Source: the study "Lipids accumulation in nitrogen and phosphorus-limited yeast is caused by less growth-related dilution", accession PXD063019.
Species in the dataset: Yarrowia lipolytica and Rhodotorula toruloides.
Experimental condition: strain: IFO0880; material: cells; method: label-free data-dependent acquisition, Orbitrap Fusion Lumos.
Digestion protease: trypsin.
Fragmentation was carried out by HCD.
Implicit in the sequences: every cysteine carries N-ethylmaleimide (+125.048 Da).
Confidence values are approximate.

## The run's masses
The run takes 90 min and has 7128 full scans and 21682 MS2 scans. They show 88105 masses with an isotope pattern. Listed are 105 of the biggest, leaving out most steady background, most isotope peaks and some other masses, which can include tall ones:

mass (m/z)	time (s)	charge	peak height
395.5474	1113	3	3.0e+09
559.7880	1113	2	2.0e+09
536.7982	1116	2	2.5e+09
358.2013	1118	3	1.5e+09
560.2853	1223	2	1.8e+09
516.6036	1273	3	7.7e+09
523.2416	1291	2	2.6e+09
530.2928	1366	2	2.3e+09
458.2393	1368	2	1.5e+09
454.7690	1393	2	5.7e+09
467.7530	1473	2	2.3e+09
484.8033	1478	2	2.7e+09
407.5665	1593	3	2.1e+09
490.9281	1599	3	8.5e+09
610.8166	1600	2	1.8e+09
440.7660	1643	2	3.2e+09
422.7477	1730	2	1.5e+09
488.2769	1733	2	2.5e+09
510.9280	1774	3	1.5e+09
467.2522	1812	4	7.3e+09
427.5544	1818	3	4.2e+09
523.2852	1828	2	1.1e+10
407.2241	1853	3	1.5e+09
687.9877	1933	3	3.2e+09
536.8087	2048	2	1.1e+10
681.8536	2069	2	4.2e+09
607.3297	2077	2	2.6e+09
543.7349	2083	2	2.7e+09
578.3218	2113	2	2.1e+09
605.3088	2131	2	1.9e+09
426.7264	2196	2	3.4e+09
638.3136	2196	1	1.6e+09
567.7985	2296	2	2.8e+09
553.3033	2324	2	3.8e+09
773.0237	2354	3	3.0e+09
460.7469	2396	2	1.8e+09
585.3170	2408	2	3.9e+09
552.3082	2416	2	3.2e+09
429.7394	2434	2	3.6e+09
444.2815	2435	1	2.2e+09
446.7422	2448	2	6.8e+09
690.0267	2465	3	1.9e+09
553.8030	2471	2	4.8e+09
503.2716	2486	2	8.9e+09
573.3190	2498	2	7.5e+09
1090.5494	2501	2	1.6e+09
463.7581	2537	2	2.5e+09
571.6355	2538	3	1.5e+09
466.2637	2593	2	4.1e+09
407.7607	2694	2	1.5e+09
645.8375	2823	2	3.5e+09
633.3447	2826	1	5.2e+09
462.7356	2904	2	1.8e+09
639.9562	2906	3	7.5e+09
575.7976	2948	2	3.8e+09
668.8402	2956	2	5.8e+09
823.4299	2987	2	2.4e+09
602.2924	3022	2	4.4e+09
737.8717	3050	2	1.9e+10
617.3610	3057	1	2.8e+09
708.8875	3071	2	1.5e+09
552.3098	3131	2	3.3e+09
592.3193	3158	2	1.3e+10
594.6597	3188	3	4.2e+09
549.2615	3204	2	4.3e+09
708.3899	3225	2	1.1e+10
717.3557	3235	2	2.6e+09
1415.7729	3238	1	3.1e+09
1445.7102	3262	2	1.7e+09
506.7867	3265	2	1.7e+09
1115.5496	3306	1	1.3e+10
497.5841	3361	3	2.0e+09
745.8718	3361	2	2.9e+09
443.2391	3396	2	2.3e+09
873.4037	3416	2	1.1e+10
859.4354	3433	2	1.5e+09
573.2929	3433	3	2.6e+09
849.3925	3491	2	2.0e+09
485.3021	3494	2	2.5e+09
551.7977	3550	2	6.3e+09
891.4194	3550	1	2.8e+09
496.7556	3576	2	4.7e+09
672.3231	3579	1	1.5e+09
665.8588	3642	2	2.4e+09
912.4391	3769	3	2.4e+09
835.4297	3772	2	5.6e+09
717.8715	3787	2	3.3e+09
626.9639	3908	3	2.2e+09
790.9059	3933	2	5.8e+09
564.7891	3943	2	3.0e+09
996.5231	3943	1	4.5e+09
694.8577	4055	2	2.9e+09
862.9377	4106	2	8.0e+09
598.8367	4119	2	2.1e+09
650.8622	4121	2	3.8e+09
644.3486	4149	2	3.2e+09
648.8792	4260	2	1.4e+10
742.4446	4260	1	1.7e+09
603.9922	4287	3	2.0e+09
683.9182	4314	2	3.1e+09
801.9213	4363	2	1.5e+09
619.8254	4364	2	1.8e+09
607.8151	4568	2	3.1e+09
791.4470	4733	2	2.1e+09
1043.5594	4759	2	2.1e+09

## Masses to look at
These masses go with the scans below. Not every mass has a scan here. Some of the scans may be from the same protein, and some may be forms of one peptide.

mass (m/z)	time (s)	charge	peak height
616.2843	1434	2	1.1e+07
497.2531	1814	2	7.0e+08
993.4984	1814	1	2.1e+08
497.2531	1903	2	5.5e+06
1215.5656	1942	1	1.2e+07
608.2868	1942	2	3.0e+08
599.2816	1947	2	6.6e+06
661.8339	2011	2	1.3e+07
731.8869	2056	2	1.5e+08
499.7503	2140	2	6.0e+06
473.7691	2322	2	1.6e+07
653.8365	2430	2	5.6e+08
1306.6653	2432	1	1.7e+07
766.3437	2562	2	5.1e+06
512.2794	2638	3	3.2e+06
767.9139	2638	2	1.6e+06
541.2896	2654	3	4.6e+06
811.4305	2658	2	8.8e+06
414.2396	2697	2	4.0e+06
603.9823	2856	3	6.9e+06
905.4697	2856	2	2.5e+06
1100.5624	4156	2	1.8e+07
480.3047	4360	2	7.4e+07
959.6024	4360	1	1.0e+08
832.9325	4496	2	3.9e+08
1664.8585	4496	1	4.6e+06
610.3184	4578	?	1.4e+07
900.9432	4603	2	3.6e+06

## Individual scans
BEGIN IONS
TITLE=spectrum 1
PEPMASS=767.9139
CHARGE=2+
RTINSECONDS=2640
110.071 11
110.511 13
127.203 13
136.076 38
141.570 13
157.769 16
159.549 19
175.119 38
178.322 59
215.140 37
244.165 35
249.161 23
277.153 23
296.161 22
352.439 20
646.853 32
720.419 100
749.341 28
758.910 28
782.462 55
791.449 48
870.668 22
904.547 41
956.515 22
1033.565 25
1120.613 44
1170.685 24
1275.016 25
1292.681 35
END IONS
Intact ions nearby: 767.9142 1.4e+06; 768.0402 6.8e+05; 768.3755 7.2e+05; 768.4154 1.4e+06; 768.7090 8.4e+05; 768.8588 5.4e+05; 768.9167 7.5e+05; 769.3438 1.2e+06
Peptide: EIATSELAPTHPIR - 99%
What each peak is: 110.071 = immonium H, 175.119 = y(1), 215.140 = a(2), 296.161 = b(3)-H2O, 646.853 = y(12)++, 720.419 = y(6), 758.910 = parent-H2O++, 791.449 = y(7), 904.547 = y(8), 1033.565 = y(9), 1120.613 = y(10), 1292.681 = y(12)

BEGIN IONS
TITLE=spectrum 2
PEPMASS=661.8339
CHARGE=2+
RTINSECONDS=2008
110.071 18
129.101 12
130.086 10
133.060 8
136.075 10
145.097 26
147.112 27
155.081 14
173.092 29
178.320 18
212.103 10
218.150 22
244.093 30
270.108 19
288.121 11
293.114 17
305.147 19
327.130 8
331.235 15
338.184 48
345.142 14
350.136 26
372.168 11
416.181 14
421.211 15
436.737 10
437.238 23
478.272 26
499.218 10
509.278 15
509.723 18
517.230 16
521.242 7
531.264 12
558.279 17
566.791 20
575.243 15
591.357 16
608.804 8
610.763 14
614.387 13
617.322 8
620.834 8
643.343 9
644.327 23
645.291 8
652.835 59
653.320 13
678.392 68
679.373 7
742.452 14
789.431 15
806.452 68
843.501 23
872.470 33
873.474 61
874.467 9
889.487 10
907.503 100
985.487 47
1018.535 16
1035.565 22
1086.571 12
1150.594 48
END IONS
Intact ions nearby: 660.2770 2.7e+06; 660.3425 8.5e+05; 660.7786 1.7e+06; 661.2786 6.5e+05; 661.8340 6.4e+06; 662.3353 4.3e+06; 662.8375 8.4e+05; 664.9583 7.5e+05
Peptide: ATDQTQSIM(ox)LAK - 99%
What each peak is: 130.086 = y(1)-NH3, 145.097 = a(2), 147.112 = y(1), 155.081 = b(2)-H2O, 173.092 = b(2), 218.150 = y(2), 244.093 = int DQ, 270.108 = b(3)-H2O, 288.121 = b(3), 327.130 = int TDQ-H2O, 331.235 = y(3), 345.142 = int TDQ, 416.181 = b(4), 478.272 = y(4), 499.218 = b(5)-H2O, 509.278 = y(9)-H2O++, 517.230 = b(5), 566.791 = y(10)-H2O++, 591.357 = y(5), 617.322 = y(11)-H2O++, 645.291 = b(6), 652.835 = parent-H2O++, 653.320 = parent-NH3++, 678.392 = y(6), 742.452 = y(7)-CH4SO, 789.431 = y(7)-NH3, 806.452 = y(7), 843.501 = y(8)-CH4SO, 889.487 = y(8)-H2O, 907.503 = y(8), 1018.535 = y(9)-NH3, 1035.565 = y(9), 1150.594 = y(10)

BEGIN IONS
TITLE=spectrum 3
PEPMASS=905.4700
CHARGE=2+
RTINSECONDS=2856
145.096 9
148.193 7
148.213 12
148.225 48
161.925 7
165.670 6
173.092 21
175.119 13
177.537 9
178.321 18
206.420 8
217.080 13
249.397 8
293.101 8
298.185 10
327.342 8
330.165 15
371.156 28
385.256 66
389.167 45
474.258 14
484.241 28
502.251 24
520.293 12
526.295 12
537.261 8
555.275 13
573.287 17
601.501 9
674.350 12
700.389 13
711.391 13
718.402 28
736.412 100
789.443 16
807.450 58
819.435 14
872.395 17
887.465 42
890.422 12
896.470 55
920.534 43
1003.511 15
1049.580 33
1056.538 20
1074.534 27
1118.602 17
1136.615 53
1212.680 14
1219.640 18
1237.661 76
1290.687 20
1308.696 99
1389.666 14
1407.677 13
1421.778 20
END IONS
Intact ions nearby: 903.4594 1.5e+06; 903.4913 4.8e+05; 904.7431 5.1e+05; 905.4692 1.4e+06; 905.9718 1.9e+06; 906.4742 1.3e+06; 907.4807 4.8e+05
Peptide: TASEIATSELAPTH(ox)PIR - 65%; or TASEIATSELAP(ox)THPIR - 5%; or something else - 30%
Localization is not certain.
What each peak is (first sequence): 145.096 = a(2), 173.092 = b(2), 175.119 = y(1), 330.165 = int SEI, 371.156 = b(4)-H2O, 385.256 = y(3), 389.167 = b(4), 474.258 = a(5), 484.241 = b(5)-H2O, 502.251 = b(5), 555.275 = b(6)-H2O, 573.287 = b(6), 711.391 = y(13)++, 718.402 = y(6)-H2O, 736.412 = y(6), 789.443 = y(7)-H2O, 807.450 = y(7), 819.435 = y(15)++, 872.395 = b(9)-H2O, 890.422 = b(9), 896.470 = parent-H2O++, 920.534 = y(8), 1003.511 = b(10), 1049.580 = y(9), 1056.538 = b(11)-H2O, 1074.534 = b(11), 1118.602 = y(10)-H2O, 1136.615 = y(10), 1219.640 = y(11)-H2O, 1237.661 = y(11), 1290.687 = y(12)-H2O, 1308.696 = y(12), 1407.677 = b(14)-H2O, 1421.778 = y(13)

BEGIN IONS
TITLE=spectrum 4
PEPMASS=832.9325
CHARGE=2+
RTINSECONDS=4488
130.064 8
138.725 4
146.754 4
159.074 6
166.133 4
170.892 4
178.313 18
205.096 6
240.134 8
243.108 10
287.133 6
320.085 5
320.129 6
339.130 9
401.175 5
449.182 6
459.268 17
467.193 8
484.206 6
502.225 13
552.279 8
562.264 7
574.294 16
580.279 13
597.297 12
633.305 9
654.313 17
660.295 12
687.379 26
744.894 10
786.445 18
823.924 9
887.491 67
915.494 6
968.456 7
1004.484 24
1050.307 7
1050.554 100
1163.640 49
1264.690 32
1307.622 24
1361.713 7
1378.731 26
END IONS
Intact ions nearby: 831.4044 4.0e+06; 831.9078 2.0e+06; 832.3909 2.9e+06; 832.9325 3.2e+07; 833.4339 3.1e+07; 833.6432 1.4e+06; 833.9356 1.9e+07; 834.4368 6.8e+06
Peptide: SAQNTLYTVLDNGLR - 99%
What each peak is: 159.074 = b(2), 243.108 = int QN, 287.133 = b(3), 401.175 = b(4), 459.268 = y(4), 502.225 = b(5), 574.294 = y(5), 597.297 = b(6)-H2O, 687.379 = y(6), 744.894 = y(13)-H2O++, 786.445 = y(7), 823.924 = parent-H2O++, 887.491 = y(8), 1050.554 = y(9), 1163.640 = y(10), 1264.690 = y(11), 1361.713 = y(12)-NH3, 1378.731 = y(12)

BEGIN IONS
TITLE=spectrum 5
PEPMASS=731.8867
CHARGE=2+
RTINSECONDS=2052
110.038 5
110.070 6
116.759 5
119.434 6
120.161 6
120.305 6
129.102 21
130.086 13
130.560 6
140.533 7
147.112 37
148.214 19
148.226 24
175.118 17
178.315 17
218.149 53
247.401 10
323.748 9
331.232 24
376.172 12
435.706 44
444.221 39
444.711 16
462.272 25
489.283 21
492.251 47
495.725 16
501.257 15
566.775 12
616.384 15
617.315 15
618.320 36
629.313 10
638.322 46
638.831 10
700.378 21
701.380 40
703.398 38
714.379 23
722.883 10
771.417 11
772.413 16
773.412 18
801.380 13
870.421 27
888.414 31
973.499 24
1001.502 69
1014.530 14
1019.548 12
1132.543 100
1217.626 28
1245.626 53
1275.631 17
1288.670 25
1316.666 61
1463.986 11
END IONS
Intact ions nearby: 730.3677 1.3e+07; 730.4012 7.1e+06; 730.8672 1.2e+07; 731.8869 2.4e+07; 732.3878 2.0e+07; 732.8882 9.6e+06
Relative to scan 2, this peptide measures about 140.11 Da heavier. Shared peaks include that scan's y(1), y(2) and y(3).
Peptide: RATDQTQSIMLAK - 99%
What each peak is: 129.102 = y(1)-H2O, 130.086 = y(1)-NH3, 147.112 = y(1), 218.149 = y(2), 331.232 = y(3), 435.706 = b(8)-H2O++, 444.221 = b(4), 444.711 = b(8)++, 462.272 = y(4), 492.251 = b(9)-H2O++, 501.257 = b(9)++, 566.775 = b(10)++, 618.320 = y(11)++, 722.883 = parent-H2O++, 773.412 = y(7)-NH3, 801.380 = b(7), 870.421 = b(8)-H2O, 888.414 = b(8), 973.499 = a(9), 1001.502 = b(9), 1019.548 = y(9), 1132.543 = b(10), 1217.626 = y(11)-H2O, 1245.626 = b(11), 1288.670 = y(12)-H2O, 1316.666 = b(12)

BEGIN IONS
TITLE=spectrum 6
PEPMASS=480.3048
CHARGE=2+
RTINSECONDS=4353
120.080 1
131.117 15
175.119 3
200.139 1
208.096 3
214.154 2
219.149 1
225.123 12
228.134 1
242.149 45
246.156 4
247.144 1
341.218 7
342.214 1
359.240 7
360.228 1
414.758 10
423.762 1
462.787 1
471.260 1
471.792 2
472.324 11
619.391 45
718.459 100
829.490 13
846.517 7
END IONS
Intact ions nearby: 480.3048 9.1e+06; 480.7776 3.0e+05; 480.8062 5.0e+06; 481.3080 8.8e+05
Peptide: LQVFLLAR - 99%
What each peak is: 120.080 = immonium F, 175.119 = y(1), 200.139 = int QV-CO, 214.154 = a(2), 219.149 = int VF-CO, 225.123 = b(2)-NH3, 228.134 = int QV, 242.149 = b(2), 246.156 = y(2), 247.144 = int VF, 341.218 = b(3), 342.214 = y(3)-NH3, 359.240 = y(3), 360.228 = int VFL, 423.762 = y(7)++, 471.260 = b(4)-NH3, 471.792 = parent-NH3++, 472.324 = y(4), 619.391 = y(5), 718.459 = y(6), 829.490 = y(7)-NH3, 846.517 = y(7)

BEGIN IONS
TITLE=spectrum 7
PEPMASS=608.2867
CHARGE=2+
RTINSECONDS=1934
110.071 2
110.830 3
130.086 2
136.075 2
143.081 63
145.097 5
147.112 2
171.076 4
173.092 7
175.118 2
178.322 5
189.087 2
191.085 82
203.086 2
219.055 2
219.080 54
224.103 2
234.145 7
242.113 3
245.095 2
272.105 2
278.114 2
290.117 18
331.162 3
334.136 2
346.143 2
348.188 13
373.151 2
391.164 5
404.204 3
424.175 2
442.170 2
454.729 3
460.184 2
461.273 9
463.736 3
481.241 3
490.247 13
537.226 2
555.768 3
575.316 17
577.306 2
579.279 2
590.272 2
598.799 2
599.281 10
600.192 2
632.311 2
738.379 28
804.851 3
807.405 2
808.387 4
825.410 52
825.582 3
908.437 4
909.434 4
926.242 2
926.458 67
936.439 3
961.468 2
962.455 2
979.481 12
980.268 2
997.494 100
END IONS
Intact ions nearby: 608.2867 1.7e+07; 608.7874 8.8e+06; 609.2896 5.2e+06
Peptide: SMATSYNLNSK - 99%
What each peak is: 130.086 = y(1)-NH3, 136.075 = immonium Y, 145.097 = int AT-CO, 147.112 = y(1), 171.076 = int TS-H2O, 173.092 = int AT, 189.087 = int TS, 191.085 = a(2), 203.086 = int MA, 219.080 = b(2), 234.145 = y(2), 272.105 = b(3)-H2O, 278.114 = int YN, 290.117 = b(3), 331.162 = y(3)-NH3, 348.188 = y(3), 373.151 = b(4)-H2O, 391.164 = b(4), 404.204 = y(7)-H2O++, 454.729 = y(8)-H2O++, 460.184 = b(5)-H2O, 461.273 = y(4), 463.736 = y(8)++, 490.247 = y(9)-H2O++, 555.768 = y(10)-H2O++, 575.316 = y(5), 599.281 = parent-H2O++, 738.379 = y(6), 807.405 = y(7)-H2O, 808.387 = y(7)-NH3, 825.410 = y(7), 909.434 = y(8)-NH3, 926.458 = y(8), 979.481 = y(9)-H2O, 997.494 = y(9)

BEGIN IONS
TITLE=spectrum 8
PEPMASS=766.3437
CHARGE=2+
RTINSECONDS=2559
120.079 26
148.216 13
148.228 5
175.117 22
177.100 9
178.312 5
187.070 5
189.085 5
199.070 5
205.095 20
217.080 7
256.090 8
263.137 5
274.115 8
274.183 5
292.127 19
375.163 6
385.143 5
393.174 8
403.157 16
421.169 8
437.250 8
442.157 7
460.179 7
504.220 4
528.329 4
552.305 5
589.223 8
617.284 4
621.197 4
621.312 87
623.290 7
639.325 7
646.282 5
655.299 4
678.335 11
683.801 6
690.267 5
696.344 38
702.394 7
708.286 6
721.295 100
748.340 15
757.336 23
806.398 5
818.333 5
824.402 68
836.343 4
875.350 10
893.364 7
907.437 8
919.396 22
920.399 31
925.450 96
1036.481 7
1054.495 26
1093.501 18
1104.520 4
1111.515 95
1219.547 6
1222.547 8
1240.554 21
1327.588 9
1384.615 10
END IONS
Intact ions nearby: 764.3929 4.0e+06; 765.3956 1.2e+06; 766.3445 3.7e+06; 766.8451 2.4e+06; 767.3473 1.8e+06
Peptide: FGSEGETGAGW(ox)YVR - 90%
What each peak is: 120.079 = immonium F, 175.117 = y(1), 177.100 = a(2), 187.070 = int EG, 189.085 = int SE-CO, 199.070 = int SE-H2O, 205.095 = b(2), 217.080 = int SE, 263.137 = int YV, 274.115 = b(3)-H2O, 274.183 = y(2), 292.127 = b(3), 393.174 = a(4), 403.157 = b(4)-H2O, 421.169 = b(4), 437.250 = y(3), 460.179 = b(5)-H2O, 589.223 = b(6)-H2O, 621.312 = y(4)-H2O, 639.325 = y(4), 655.299 = y(12)-H2O++, 683.801 = y(13)-H2O++, 690.267 = b(7)-H2O, 696.344 = y(5), 708.286 = b(7), 757.336 = parent-H2O++, 818.333 = b(9)-H2O, 824.402 = y(7), 836.343 = b(9), 875.350 = b(10)-H2O, 893.364 = b(10), 907.437 = y(8)-H2O, 925.450 = y(8), 1036.481 = y(9)-H2O, 1054.495 = y(9), 1093.501 = y(10)-H2O, 1111.515 = y(10), 1222.547 = y(11)-H2O, 1240.554 = y(11), 1327.588 = y(12), 1384.615 = y(13)

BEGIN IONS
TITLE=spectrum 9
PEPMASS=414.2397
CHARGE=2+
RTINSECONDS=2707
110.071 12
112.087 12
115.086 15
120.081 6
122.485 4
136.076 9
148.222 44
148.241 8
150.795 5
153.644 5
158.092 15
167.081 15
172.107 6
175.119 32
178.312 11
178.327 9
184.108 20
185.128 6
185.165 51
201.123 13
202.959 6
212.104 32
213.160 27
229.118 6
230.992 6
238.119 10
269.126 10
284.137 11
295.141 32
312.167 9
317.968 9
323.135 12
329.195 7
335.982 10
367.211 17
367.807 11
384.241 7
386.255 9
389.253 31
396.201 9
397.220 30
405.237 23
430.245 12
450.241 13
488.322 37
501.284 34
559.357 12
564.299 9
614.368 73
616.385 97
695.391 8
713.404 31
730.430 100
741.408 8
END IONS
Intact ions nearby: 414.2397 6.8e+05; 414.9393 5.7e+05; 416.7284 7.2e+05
Peptide: not identified

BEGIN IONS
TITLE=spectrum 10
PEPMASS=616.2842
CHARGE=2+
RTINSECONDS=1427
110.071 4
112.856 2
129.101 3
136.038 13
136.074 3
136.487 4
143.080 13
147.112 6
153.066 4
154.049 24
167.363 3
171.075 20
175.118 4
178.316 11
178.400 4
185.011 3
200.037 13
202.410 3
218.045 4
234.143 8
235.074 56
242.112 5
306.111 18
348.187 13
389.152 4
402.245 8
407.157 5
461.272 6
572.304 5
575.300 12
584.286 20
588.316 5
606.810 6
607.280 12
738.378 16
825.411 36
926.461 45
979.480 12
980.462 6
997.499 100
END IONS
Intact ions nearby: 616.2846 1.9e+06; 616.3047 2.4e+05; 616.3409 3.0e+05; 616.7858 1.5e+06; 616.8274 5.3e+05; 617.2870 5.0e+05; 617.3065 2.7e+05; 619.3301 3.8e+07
Against scan 7, the neutral mass is about 16.00 Da heavier. The peaks in common include scan 7's y(1), y(2), y(3), y(4), y(6), y(7), y(8) and y(9). Moved by the same mass: scan 7's b(2) to 235.074, b(3) to 306.111, b(4) to 407.157.
Peptide: SM(ox)ATSYNLNSK - 99%
What each peak is: 129.101 = y(1)-H2O, 136.074 = immonium Y, 147.112 = y(1), 171.075 = b(2)-CH4SO, 234.143 = y(2), 235.074 = b(2), 242.112 = b(3)-CH4SO, 306.111 = b(3), 348.187 = y(3), 389.152 = b(4)-H2O, 407.157 = b(4), 461.272 = y(4), 584.286 = parent-CH4SO++, 607.280 = parent-H2O++, 738.378 = y(6), 825.411 = y(7), 926.461 = y(8), 979.480 = y(9)-H2O, 980.462 = y(9)-NH3, 997.499 = y(9)

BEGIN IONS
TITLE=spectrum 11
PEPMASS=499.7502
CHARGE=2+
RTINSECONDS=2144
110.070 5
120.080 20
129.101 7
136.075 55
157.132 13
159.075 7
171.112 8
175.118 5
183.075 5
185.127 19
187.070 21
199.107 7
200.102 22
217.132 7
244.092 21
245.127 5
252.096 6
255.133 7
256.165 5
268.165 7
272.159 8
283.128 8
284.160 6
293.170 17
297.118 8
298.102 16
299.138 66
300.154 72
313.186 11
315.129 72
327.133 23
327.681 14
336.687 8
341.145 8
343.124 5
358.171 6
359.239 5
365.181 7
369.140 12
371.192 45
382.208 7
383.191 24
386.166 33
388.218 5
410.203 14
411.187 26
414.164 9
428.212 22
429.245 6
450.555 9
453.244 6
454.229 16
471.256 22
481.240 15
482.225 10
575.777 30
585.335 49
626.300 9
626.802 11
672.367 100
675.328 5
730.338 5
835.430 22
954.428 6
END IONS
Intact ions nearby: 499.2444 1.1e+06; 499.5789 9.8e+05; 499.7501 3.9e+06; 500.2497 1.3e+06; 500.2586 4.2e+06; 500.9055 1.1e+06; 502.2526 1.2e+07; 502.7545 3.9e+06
Peptide: YYSPEIAR - 95%
What each peak is: 136.075 = immonium Y, 175.118 = y(1), 293.170 = y(5)++, 299.138 = a(2), 327.133 = b(2), 327.681 = y(6)-H2O++, 336.687 = y(6)++, 359.239 = y(3), 386.166 = a(3), 414.164 = b(3), 471.256 = y(4)-NH3, 585.335 = y(5), 672.367 = y(6), 835.430 = y(7)

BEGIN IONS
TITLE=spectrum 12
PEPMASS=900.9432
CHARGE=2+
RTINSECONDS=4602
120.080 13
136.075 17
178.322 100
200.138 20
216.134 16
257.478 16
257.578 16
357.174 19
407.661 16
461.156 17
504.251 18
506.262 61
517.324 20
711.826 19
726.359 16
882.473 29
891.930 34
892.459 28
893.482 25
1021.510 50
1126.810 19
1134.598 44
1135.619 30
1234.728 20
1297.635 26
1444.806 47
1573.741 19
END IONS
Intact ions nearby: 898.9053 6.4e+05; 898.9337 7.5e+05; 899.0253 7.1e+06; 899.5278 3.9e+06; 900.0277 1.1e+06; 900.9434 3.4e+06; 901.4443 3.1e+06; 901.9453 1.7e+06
Peptide: QVEFYLSNSNLPFDK - 90%
What each peak is: 120.080 = immonium F, 136.075 = immonium Y, 200.138 = a(2), 357.174 = b(3), 504.251 = b(4), 506.262 = y(4), 891.930 = parent-H2O++, 1021.510 = y(9), 1134.598 = y(10), 1297.635 = y(11), 1573.741 = y(13)

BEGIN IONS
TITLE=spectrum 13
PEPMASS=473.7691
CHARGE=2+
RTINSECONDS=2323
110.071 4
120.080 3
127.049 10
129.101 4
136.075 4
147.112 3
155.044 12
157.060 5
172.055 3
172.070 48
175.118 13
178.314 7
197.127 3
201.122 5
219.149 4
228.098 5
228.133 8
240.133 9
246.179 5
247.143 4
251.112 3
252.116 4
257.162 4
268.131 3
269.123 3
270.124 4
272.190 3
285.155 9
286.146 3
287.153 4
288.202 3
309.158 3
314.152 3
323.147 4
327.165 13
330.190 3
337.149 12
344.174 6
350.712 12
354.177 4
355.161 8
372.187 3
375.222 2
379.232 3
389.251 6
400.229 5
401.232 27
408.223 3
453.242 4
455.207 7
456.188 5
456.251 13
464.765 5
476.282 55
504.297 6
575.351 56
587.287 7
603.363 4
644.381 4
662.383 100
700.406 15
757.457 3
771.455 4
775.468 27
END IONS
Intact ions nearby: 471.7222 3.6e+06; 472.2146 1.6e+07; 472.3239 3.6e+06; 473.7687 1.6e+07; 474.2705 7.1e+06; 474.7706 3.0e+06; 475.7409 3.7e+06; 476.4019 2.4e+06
Peptide: GNLSVSTLR - 99%
What each peak is: 155.044 = b(2)-NH3, 172.070 = b(2), 175.118 = y(1), 201.122 = int LS, 228.133 = int NL, 257.162 = a(3), 268.131 = b(3)-NH3, 285.155 = b(3), 288.202 = y(2), 354.177 = b(4)-H2O, 355.161 = b(4)-NH3, 372.187 = b(4), 379.232 = y(7)-H2O++, 389.251 = y(3), 453.242 = b(5)-H2O, 464.765 = parent-H2O++, 476.282 = y(4), 575.351 = y(5), 662.383 = y(6), 757.457 = y(7)-H2O, 775.468 = y(7)

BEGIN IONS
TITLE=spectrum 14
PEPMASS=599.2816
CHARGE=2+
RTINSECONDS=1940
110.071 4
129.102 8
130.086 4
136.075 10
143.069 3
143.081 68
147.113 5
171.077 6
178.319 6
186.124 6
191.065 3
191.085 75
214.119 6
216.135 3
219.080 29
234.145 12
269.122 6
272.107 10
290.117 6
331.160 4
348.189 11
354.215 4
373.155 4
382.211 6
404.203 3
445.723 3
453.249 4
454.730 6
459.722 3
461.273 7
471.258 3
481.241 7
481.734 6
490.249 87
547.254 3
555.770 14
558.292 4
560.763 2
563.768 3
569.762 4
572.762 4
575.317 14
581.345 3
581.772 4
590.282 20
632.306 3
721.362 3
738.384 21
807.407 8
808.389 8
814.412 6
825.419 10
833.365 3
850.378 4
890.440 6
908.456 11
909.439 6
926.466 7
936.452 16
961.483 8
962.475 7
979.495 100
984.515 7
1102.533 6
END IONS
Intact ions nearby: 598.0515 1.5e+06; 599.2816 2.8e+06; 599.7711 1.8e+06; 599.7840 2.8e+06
Compared with scan 7, this peptide measures about 18.01 Da lighter. The peaks in common include that scan's b(3), y(1), y(2), y(3), y(4), y(5), y(6) and y(7). Moved by the same mass, divided by the ion's charge: that scan's b(4) to 373.155, y(8) to 908.456, y(8)++ to 454.730, y(9) to 979.495.
Peptide: SMAT(-h2o)SYNLNSK - 80%; or SMATS(-h2o)YNLNSK - 10%
Localization is not certain.
What each peak is (first sequence): 129.102 = y(1)-H2O, 130.086 = y(1)-NH3, 136.075 = immonium Y, 143.081 = int T(-h2o)S-CO, 147.113 = y(1), 171.077 = int T(-h2o)S, 191.085 = a(2), 216.135 = y(2)-H2O, 219.080 = b(2), 234.145 = y(2), 272.107 = b(3)-H2O, 290.117 = b(3), 331.160 = y(3)-NH3, 348.189 = y(3), 373.155 = b(4), 404.203 = y(7)-H2O++, 445.723 = y(8)-H2O++, 454.730 = y(8)++, 461.273 = y(4), 481.241 = y(9)-H2O++, 481.734 = y(9)-NH3++, 490.249 = y(9)++, 547.254 = y(10)-NH3++, 555.770 = y(10)++, 558.292 = y(5)-NH3, 575.317 = y(5), 590.282 = parent-H2O++, 721.362 = y(6)-NH3, 738.384 = y(6), 807.407 = y(7)-H2O, 808.389 = y(7)-NH3, 825.419 = y(7), 833.365 = b(8)-NH3, 850.378 = b(8), 890.440 = y(8)-H2O, 908.456 = y(8), 961.483 = y(9)-H2O, 962.475 = y(9)-NH3, 979.495 = y(9)

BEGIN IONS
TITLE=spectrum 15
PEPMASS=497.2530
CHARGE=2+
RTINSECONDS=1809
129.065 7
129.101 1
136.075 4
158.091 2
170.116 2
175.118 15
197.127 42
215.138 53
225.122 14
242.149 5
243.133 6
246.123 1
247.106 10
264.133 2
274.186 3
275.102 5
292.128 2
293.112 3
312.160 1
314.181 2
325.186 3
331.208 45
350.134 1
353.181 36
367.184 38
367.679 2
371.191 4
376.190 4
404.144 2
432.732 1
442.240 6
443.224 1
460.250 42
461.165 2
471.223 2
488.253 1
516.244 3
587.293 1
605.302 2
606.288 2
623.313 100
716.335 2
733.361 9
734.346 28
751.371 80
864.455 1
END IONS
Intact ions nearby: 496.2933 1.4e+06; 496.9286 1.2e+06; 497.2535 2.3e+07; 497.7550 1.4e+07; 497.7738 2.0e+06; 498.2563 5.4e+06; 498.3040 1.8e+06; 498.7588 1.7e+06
Peptide: EIQYEGVR - 99%
What each peak is: 136.075 = immonium Y, 158.091 = y(1)-NH3, 175.118 = y(1), 215.138 = a(2), 225.122 = b(2)-H2O, 242.149 = int IQ, 243.133 = b(2), 264.133 = int QY-CO, 274.186 = y(2), 275.102 = int YE-H2O, 292.128 = int QY, 293.112 = int YE, 312.160 = y(5)++, 314.181 = y(3)-NH3, 331.208 = y(3), 350.134 = int YEG, 353.181 = b(3)-H2O, 367.184 = y(6)-H2O++, 367.679 = y(6)-NH3++, 371.191 = b(3), 376.190 = y(6)++, 432.732 = y(7)++, 442.240 = y(4)-H2O, 443.224 = y(4)-NH3, 460.250 = y(4), 516.244 = b(4)-H2O, 605.302 = y(5)-H2O, 606.288 = y(5)-NH3, 623.313 = y(5), 733.361 = y(6)-H2O, 734.346 = y(6)-NH3, 751.371 = y(6), 864.455 = y(7)

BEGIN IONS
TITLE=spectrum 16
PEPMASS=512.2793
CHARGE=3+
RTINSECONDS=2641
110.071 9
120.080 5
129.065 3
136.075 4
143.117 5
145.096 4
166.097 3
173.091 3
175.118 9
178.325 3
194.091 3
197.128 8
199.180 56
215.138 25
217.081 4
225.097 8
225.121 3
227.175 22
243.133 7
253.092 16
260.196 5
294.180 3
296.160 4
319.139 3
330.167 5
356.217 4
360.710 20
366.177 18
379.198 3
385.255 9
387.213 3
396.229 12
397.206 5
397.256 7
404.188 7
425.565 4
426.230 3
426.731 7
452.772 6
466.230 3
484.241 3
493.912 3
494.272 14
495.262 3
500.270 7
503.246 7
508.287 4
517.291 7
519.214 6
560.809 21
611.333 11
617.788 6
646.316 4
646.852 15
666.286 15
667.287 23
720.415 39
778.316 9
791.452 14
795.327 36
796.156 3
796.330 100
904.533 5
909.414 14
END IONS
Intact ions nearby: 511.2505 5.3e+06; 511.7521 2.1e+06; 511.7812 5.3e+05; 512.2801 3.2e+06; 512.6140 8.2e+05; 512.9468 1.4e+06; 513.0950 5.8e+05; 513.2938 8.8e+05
The same neutral mass as scan 1, in a different charge state and at about the same time. Shared peaks include scan 1's y(1), y(6), y(7), y(8) and y(12)++.
Peptide: EIATSELAPTHPIR - 99%
What each peak is: 110.071 = immonium H, 175.118 = y(1), 215.138 = a(2), 225.121 = b(2)-H2O, 243.133 = b(2), 296.160 = b(3)-H2O, 330.167 = int SEL, 360.710 = y(6)++, 385.255 = y(3), 396.229 = y(7)++, 397.206 = b(4)-H2O, 452.772 = y(8)++, 484.241 = b(5)-H2O, 508.287 = y(9)-H2O++, 517.291 = y(9)++, 560.809 = y(10)++, 611.333 = y(11)++, 646.852 = y(12)++, 720.415 = y(6), 791.452 = y(7), 904.533 = y(8)

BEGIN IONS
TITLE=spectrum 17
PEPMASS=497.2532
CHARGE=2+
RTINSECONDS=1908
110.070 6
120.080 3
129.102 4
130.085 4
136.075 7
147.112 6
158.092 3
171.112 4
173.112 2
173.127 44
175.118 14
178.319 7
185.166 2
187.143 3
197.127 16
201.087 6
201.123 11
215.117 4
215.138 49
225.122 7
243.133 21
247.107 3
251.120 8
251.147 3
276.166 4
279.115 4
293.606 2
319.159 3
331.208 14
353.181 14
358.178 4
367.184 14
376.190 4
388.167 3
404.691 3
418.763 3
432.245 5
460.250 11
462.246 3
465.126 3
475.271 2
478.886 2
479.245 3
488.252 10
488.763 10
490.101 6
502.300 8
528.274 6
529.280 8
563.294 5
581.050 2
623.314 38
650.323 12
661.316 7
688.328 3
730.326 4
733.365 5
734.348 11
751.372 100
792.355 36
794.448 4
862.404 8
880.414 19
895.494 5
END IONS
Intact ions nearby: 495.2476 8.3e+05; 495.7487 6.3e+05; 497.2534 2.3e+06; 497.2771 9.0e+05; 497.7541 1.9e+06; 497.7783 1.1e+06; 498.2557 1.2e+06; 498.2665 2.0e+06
The same precursor as scan 15, but 2 min later. Recurring here: that scan's b(2), y(1), y(3), y(4), y(5), y(6) and y(6)++.
Peptide: EIQYEGVR - 95%
What each peak is: 136.075 = immonium Y, 158.092 = y(1)-NH3, 175.118 = y(1), 215.138 = a(2), 225.122 = b(2)-H2O, 243.133 = b(2), 331.208 = y(3), 353.181 = b(3)-H2O, 367.184 = y(6)-H2O++, 376.190 = y(6)++, 460.250 = y(4), 488.252 = parent-H2O++, 623.314 = y(5), 733.365 = y(6)-H2O, 734.348 = y(6)-NH3, 751.372 = y(6)

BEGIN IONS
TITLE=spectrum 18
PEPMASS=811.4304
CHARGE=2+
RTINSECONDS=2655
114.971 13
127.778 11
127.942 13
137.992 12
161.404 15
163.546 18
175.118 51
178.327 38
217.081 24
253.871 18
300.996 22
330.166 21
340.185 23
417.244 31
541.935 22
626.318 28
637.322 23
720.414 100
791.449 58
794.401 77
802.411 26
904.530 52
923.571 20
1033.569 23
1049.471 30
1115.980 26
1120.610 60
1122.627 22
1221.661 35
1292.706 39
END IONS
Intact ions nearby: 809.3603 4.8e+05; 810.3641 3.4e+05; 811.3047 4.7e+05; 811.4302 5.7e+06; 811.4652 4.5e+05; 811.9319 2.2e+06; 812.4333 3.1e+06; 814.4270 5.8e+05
Against scan 16, the neutral mass is about 87.03 Da heavier. Shared peaks include scan 16's y(1), y(6), y(7) and y(8). Moved by the same mass: scan 16's b(2) to 330.166 (b(3) here).
Peptide: SEIATSELAPTHPIR - 99%
What each peak is: 175.118 = y(1), 217.081 = b(2), 330.166 = b(3), 720.414 = y(6), 791.449 = y(7), 802.411 = parent-H2O++, 904.530 = y(8), 1033.569 = y(9), 1120.610 = y(10), 1221.661 = y(11), 1292.706 = y(12)

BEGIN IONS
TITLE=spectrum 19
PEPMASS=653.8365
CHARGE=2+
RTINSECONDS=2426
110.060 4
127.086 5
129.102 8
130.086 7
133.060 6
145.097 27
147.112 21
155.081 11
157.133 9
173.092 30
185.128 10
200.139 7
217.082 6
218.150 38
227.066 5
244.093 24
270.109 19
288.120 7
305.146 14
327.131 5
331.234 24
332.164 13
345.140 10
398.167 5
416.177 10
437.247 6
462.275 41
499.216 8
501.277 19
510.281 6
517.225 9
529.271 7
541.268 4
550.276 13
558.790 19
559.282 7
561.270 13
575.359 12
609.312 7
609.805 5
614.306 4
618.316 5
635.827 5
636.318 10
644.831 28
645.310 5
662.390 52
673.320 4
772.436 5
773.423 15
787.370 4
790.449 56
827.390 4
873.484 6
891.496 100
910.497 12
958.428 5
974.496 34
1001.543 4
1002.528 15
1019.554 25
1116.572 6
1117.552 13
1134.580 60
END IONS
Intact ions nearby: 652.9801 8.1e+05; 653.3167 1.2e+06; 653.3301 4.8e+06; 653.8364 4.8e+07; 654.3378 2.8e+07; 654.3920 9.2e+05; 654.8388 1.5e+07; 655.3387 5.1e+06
Against scan 2, the neutral mass is about 15.99 Da lighter. Recurring here: that scan's b(2), b(3), b(4), b(5), y(1), y(2) and y(3). Shifted by that mass: that scan's y(4) to 462.275, y(5) to 575.359, y(6) to 662.390, y(7) to 790.449, y(8) to 891.496.
Peptide: ATDQTQSIMLAK - 99%
What each peak is: 129.102 = y(1)-H2O, 130.086 = y(1)-NH3, 145.097 = a(2), 147.112 = y(1), 155.081 = b(2)-H2O, 157.133 = int LA-CO, 173.092 = b(2), 185.128 = int LA, 200.139 = y(2)-H2O, 217.082 = int TD, 218.150 = y(2), 244.093 = int DQ, 270.109 = b(3)-H2O, 288.120 = b(3), 327.131 = int TDQ-H2O, 331.234 = y(3), 332.164 = int SIM, 345.140 = int TDQ, 398.167 = b(4)-H2O, 416.177 = b(4), 437.247 = y(8)-H2O++, 462.275 = y(4), 499.216 = b(5)-H2O, 501.277 = y(9)-H2O++, 510.281 = y(9)++, 517.225 = b(5), 558.790 = y(10)-H2O++, 559.282 = y(10)-NH3++, 575.359 = y(5), 609.312 = y(11)-H2O++, 609.805 = y(11)-NH3++, 618.316 = y(11)++, 644.831 = parent-H2O++, 662.390 = y(6), 772.436 = y(7)-H2O, 773.423 = y(7)-NH3, 790.449 = y(7), 827.390 = b(8)-H2O, 873.484 = y(8)-H2O, 891.496 = y(8), 958.428 = b(9)-H2O, 1001.543 = y(9)-H2O, 1002.528 = y(9)-NH3, 1019.554 = y(9), 1116.572 = y(10)-H2O, 1117.552 = y(10)-NH3, 1134.580 = y(10)

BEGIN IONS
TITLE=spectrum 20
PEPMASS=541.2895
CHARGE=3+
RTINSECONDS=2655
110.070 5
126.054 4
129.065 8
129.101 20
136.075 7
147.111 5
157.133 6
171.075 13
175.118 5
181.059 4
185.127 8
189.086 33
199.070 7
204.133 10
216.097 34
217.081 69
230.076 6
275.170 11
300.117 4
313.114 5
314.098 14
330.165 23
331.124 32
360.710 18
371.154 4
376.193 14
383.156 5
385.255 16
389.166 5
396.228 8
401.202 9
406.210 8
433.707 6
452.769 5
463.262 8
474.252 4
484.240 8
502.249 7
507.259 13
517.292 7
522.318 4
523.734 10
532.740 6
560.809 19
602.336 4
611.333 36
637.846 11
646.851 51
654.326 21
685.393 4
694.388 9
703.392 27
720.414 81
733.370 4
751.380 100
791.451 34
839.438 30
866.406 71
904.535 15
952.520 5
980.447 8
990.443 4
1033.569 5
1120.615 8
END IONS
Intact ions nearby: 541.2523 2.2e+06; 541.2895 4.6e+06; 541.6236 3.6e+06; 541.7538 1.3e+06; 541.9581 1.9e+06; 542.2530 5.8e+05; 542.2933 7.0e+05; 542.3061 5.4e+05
Same neutral mass as scan 18, in a different charge state and at about the same time. The peaks in common include that scan's b(2), b(3), y(1), y(6), y(7), y(8), y(9) and y(10).
Peptide: SEIATSELAPTHPIR - 99%
What each peak is: 110.070 = immonium H, 157.133 = int IA-CO, 175.118 = y(1), 185.127 = int IA, 189.086 = a(2), 199.070 = b(2)-H2O, 217.081 = b(2), 330.165 = b(3), 360.710 = y(6)++, 385.255 = y(3), 389.166 = int ATSE, 396.228 = y(7)++, 401.202 = b(4), 452.769 = y(8)++, 474.252 = a(5), 484.240 = b(5)-H2O, 502.249 = b(5), 517.292 = y(9)++, 522.318 = y(4), 560.809 = y(10)++, 611.333 = y(11)++, 637.846 = y(12)-H2O++, 646.851 = y(12)++, 694.388 = y(13)-H2O++, 703.392 = y(13)++, 720.414 = y(6), 791.451 = y(7), 904.535 = y(8), 1033.569 = y(9), 1120.615 = y(10)

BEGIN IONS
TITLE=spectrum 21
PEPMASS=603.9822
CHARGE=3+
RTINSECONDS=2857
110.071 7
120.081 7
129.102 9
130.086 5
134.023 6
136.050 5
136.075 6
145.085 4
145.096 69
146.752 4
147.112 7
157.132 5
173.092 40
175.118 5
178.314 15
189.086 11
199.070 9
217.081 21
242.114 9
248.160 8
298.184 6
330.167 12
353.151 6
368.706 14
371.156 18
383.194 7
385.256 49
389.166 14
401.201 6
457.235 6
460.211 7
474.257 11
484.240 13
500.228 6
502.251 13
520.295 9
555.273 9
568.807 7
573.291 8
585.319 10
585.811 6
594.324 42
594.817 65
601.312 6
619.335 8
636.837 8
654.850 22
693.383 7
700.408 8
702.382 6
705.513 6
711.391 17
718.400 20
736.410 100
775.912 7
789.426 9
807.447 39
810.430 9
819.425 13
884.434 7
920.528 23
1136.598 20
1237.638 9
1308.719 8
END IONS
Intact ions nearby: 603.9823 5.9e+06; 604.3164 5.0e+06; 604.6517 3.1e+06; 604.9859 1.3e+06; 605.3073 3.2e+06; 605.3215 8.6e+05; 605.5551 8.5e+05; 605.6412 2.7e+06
Against scan 20, the neutral mass is about 188.08 Da heavier. Shared peaks include scan 20's y(1) and y(3). Shifted by that mass, divided by the ion's charge: that scan's y(10)++ to 654.850 (y(12)++ here).
Peptide: TASEIATSELAPTH(ox)PIR - 70%; or TASEIATSELAP(ox)THPIR - 5%; or something else - 25%
Localization is not certain.
What each peak is (first sequence): 110.071 = immonium H, 145.096 = a(2), 173.092 = b(2), 175.118 = y(1), 189.086 = int TS, 199.070 = int SE-H2O, 217.081 = int SE, 242.114 = b(3)-H2O, 330.167 = int SEI, 368.706 = y(6)++, 371.156 = b(4)-H2O, 385.256 = y(3), 389.166 = b(4), 401.201 = int ASEI, 474.257 = a(5), 484.240 = b(5)-H2O, 502.251 = b(5), 555.273 = b(6)-H2O, 568.807 = y(10)++, 573.291 = b(6), 619.335 = y(11)++, 654.850 = y(12)++, 702.382 = y(13)-H2O++, 711.391 = y(13)++, 718.400 = y(6)-H2O, 736.410 = y(6), 775.912 = y(14)++, 789.426 = y(7)-H2O, 807.447 = y(7), 810.430 = y(15)-H2O++, 819.425 = y(15)++, 920.528 = y(8), 1136.598 = y(10), 1237.638 = y(11)

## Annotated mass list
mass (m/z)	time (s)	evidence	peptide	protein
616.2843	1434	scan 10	SM(ox)ATSYNLNSK	Valine--tRNA ligase, mitochondrial (A0A2T0A3L0)
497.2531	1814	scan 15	EIQYEGVR	BY PROTMAP: gi|472588334|gb|EMS25806.1| lupus La protein [Rhodosporidium toruloides NP11] gi|647396121|emb|CDR38144.1| RHTO0S03e04522g1_1 [Rhodosporidium toruloides] (A0A0K3C894)
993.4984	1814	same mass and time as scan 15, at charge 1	EIQYEGVR	BY PROTMAP: gi|472588334|gb|EMS25806.1| lupus La protein [Rhodosporidium toruloides NP11] gi|647396121|emb|CDR38144.1| RHTO0S03e04522g1_1 [Rhodosporidium toruloides] (A0A0K3C894)
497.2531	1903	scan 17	EIQYEGVR	BY PROTMAP: gi|472588334|gb|EMS25806.1| lupus La protein [Rhodosporidium toruloides NP11] gi|647396121|emb|CDR38144.1| RHTO0S03e04522g1_1 [Rhodosporidium toruloides] (A0A0K3C894)
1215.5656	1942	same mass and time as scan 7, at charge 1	SMATSYNLNSK	Valine--tRNA ligase, mitochondrial (A0A2T0A3L0)
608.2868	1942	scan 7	SMATSYNLNSK	Valine--tRNA ligase, mitochondrial (A0A2T0A3L0)
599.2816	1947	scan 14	SMAT(-h2o)SYNLNSK (site uncertain)	Valine--tRNA ligase, mitochondrial (A0A2T0A3L0)
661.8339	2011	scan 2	ATDQTQSIM(ox)LAK	Valine--tRNA ligase, mitochondrial (A0A2T0A3L0)
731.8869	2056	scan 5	RATDQTQSIMLAK	Valine--tRNA ligase, mitochondrial (A0A2T0A3L0)
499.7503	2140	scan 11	YYSPEIAR	DNA mismatch repair protein (A0A0K3C8R2)
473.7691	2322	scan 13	GNLSVSTLR	DNA mismatch repair protein (A0A0K3C8R2)
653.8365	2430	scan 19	ATDQTQSIMLAK	Valine--tRNA ligase, mitochondrial (A0A2T0A3L0)
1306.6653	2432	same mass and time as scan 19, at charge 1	ATDQTQSIMLAK	Valine--tRNA ligase, mitochondrial (A0A2T0A3L0)
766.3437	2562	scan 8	FGSEGETGAGW(ox)YVR	BY PROTMAP: gi|472588334|gb|EMS25806.1| lupus La protein [Rhodosporidium toruloides NP11] gi|647396121|emb|CDR38144.1| RHTO0S03e04522g1_1 [Rhodosporidium toruloides] (A0A0K3C894)
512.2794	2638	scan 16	EIATSELAPTHPIR	RHTO0S04e00562g1_1 (A0A061AWI4)
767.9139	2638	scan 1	EIATSELAPTHPIR	RHTO0S04e00562g1_1 (A0A061AWI4)
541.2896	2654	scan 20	SEIATSELAPTHPIR	RHTO0S04e00562g1_1 (A0A061AWI4)
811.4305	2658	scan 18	SEIATSELAPTHPIR	RHTO0S04e00562g1_1 (A0A061AWI4)
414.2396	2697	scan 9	unassigned	-
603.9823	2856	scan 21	TASEIATSELAPTH(ox)PIR (uncertain)	RHTO0S04e00562g1_1 (A0A061AWI4), if the peptide is right
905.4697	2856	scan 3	TASEIATSELAPTH(ox)PIR (uncertain)	RHTO0S04e00562g1_1 (A0A061AWI4), if the peptide is right
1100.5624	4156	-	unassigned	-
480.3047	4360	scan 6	LQVFLLAR	Valine--tRNA ligase, mitochondrial (A0A2T0A3L0)
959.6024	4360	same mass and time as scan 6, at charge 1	LQVFLLAR	Valine--tRNA ligase, mitochondrial (A0A2T0A3L0)
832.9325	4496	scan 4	SAQNTLYTVLDNGLR	Valine--tRNA ligase, mitochondrial (A0A2T0A3L0)
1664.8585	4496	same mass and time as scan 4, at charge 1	SAQNTLYTVLDNGLR	Valine--tRNA ligase, mitochondrial (A0A2T0A3L0)
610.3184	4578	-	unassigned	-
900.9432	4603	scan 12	QVEFYLSNSNLPFDK	BY PROTMAP: gi|472588334|gb|EMS25806.1| lupus La protein [Rhodosporidium toruloides NP11] gi|647396121|emb|CDR38144.1| RHTO0S03e04522g1_1 [Rhodosporidium toruloides] (A0A0K3C894)

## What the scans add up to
- Scans 1, 16, 18 and 20: 2 peptides of RHTO0S04e00562g1_1 (RHTO0S_04e00562g, A0A061AWI4). These scans cover residues 161-175 of its 266 residues. Scans 3 and 21 may belong here too.
- Scans 2, 4, 5, 6, 7, 10, 14 and 19: 5 peptides of Valine--tRNA ligase, mitochondrial (AAT19DRAFT_16528, A0A2T0A3L0). These scans cover residues 909-923, 943-955 and 984-1002 of its 1129 residues.
- Scans 8, 12, 15 and 17: 3 peptides of BY PROTMAP: gi|472588334|gb|EMS25806.1| lupus La protein [Rhodosporidium toruloides NP11] gi|647396121|emb|CDR38144.1| RHTO0S03e04522g1_1 [Rhodosporidium toruloides] (FGENESH: predicted gene_1.683, A0A0K3C894). These scans cover residues 18-32, 117-130 and 331-338 of its 565 residues.
- Scans 11 and 13: 2 peptides of DNA mismatch repair protein (FGENESH: predicted gene_2.288, A0A0K3C8R2). These scans cover residues 527-535 and 886-893 of its 1245 residues.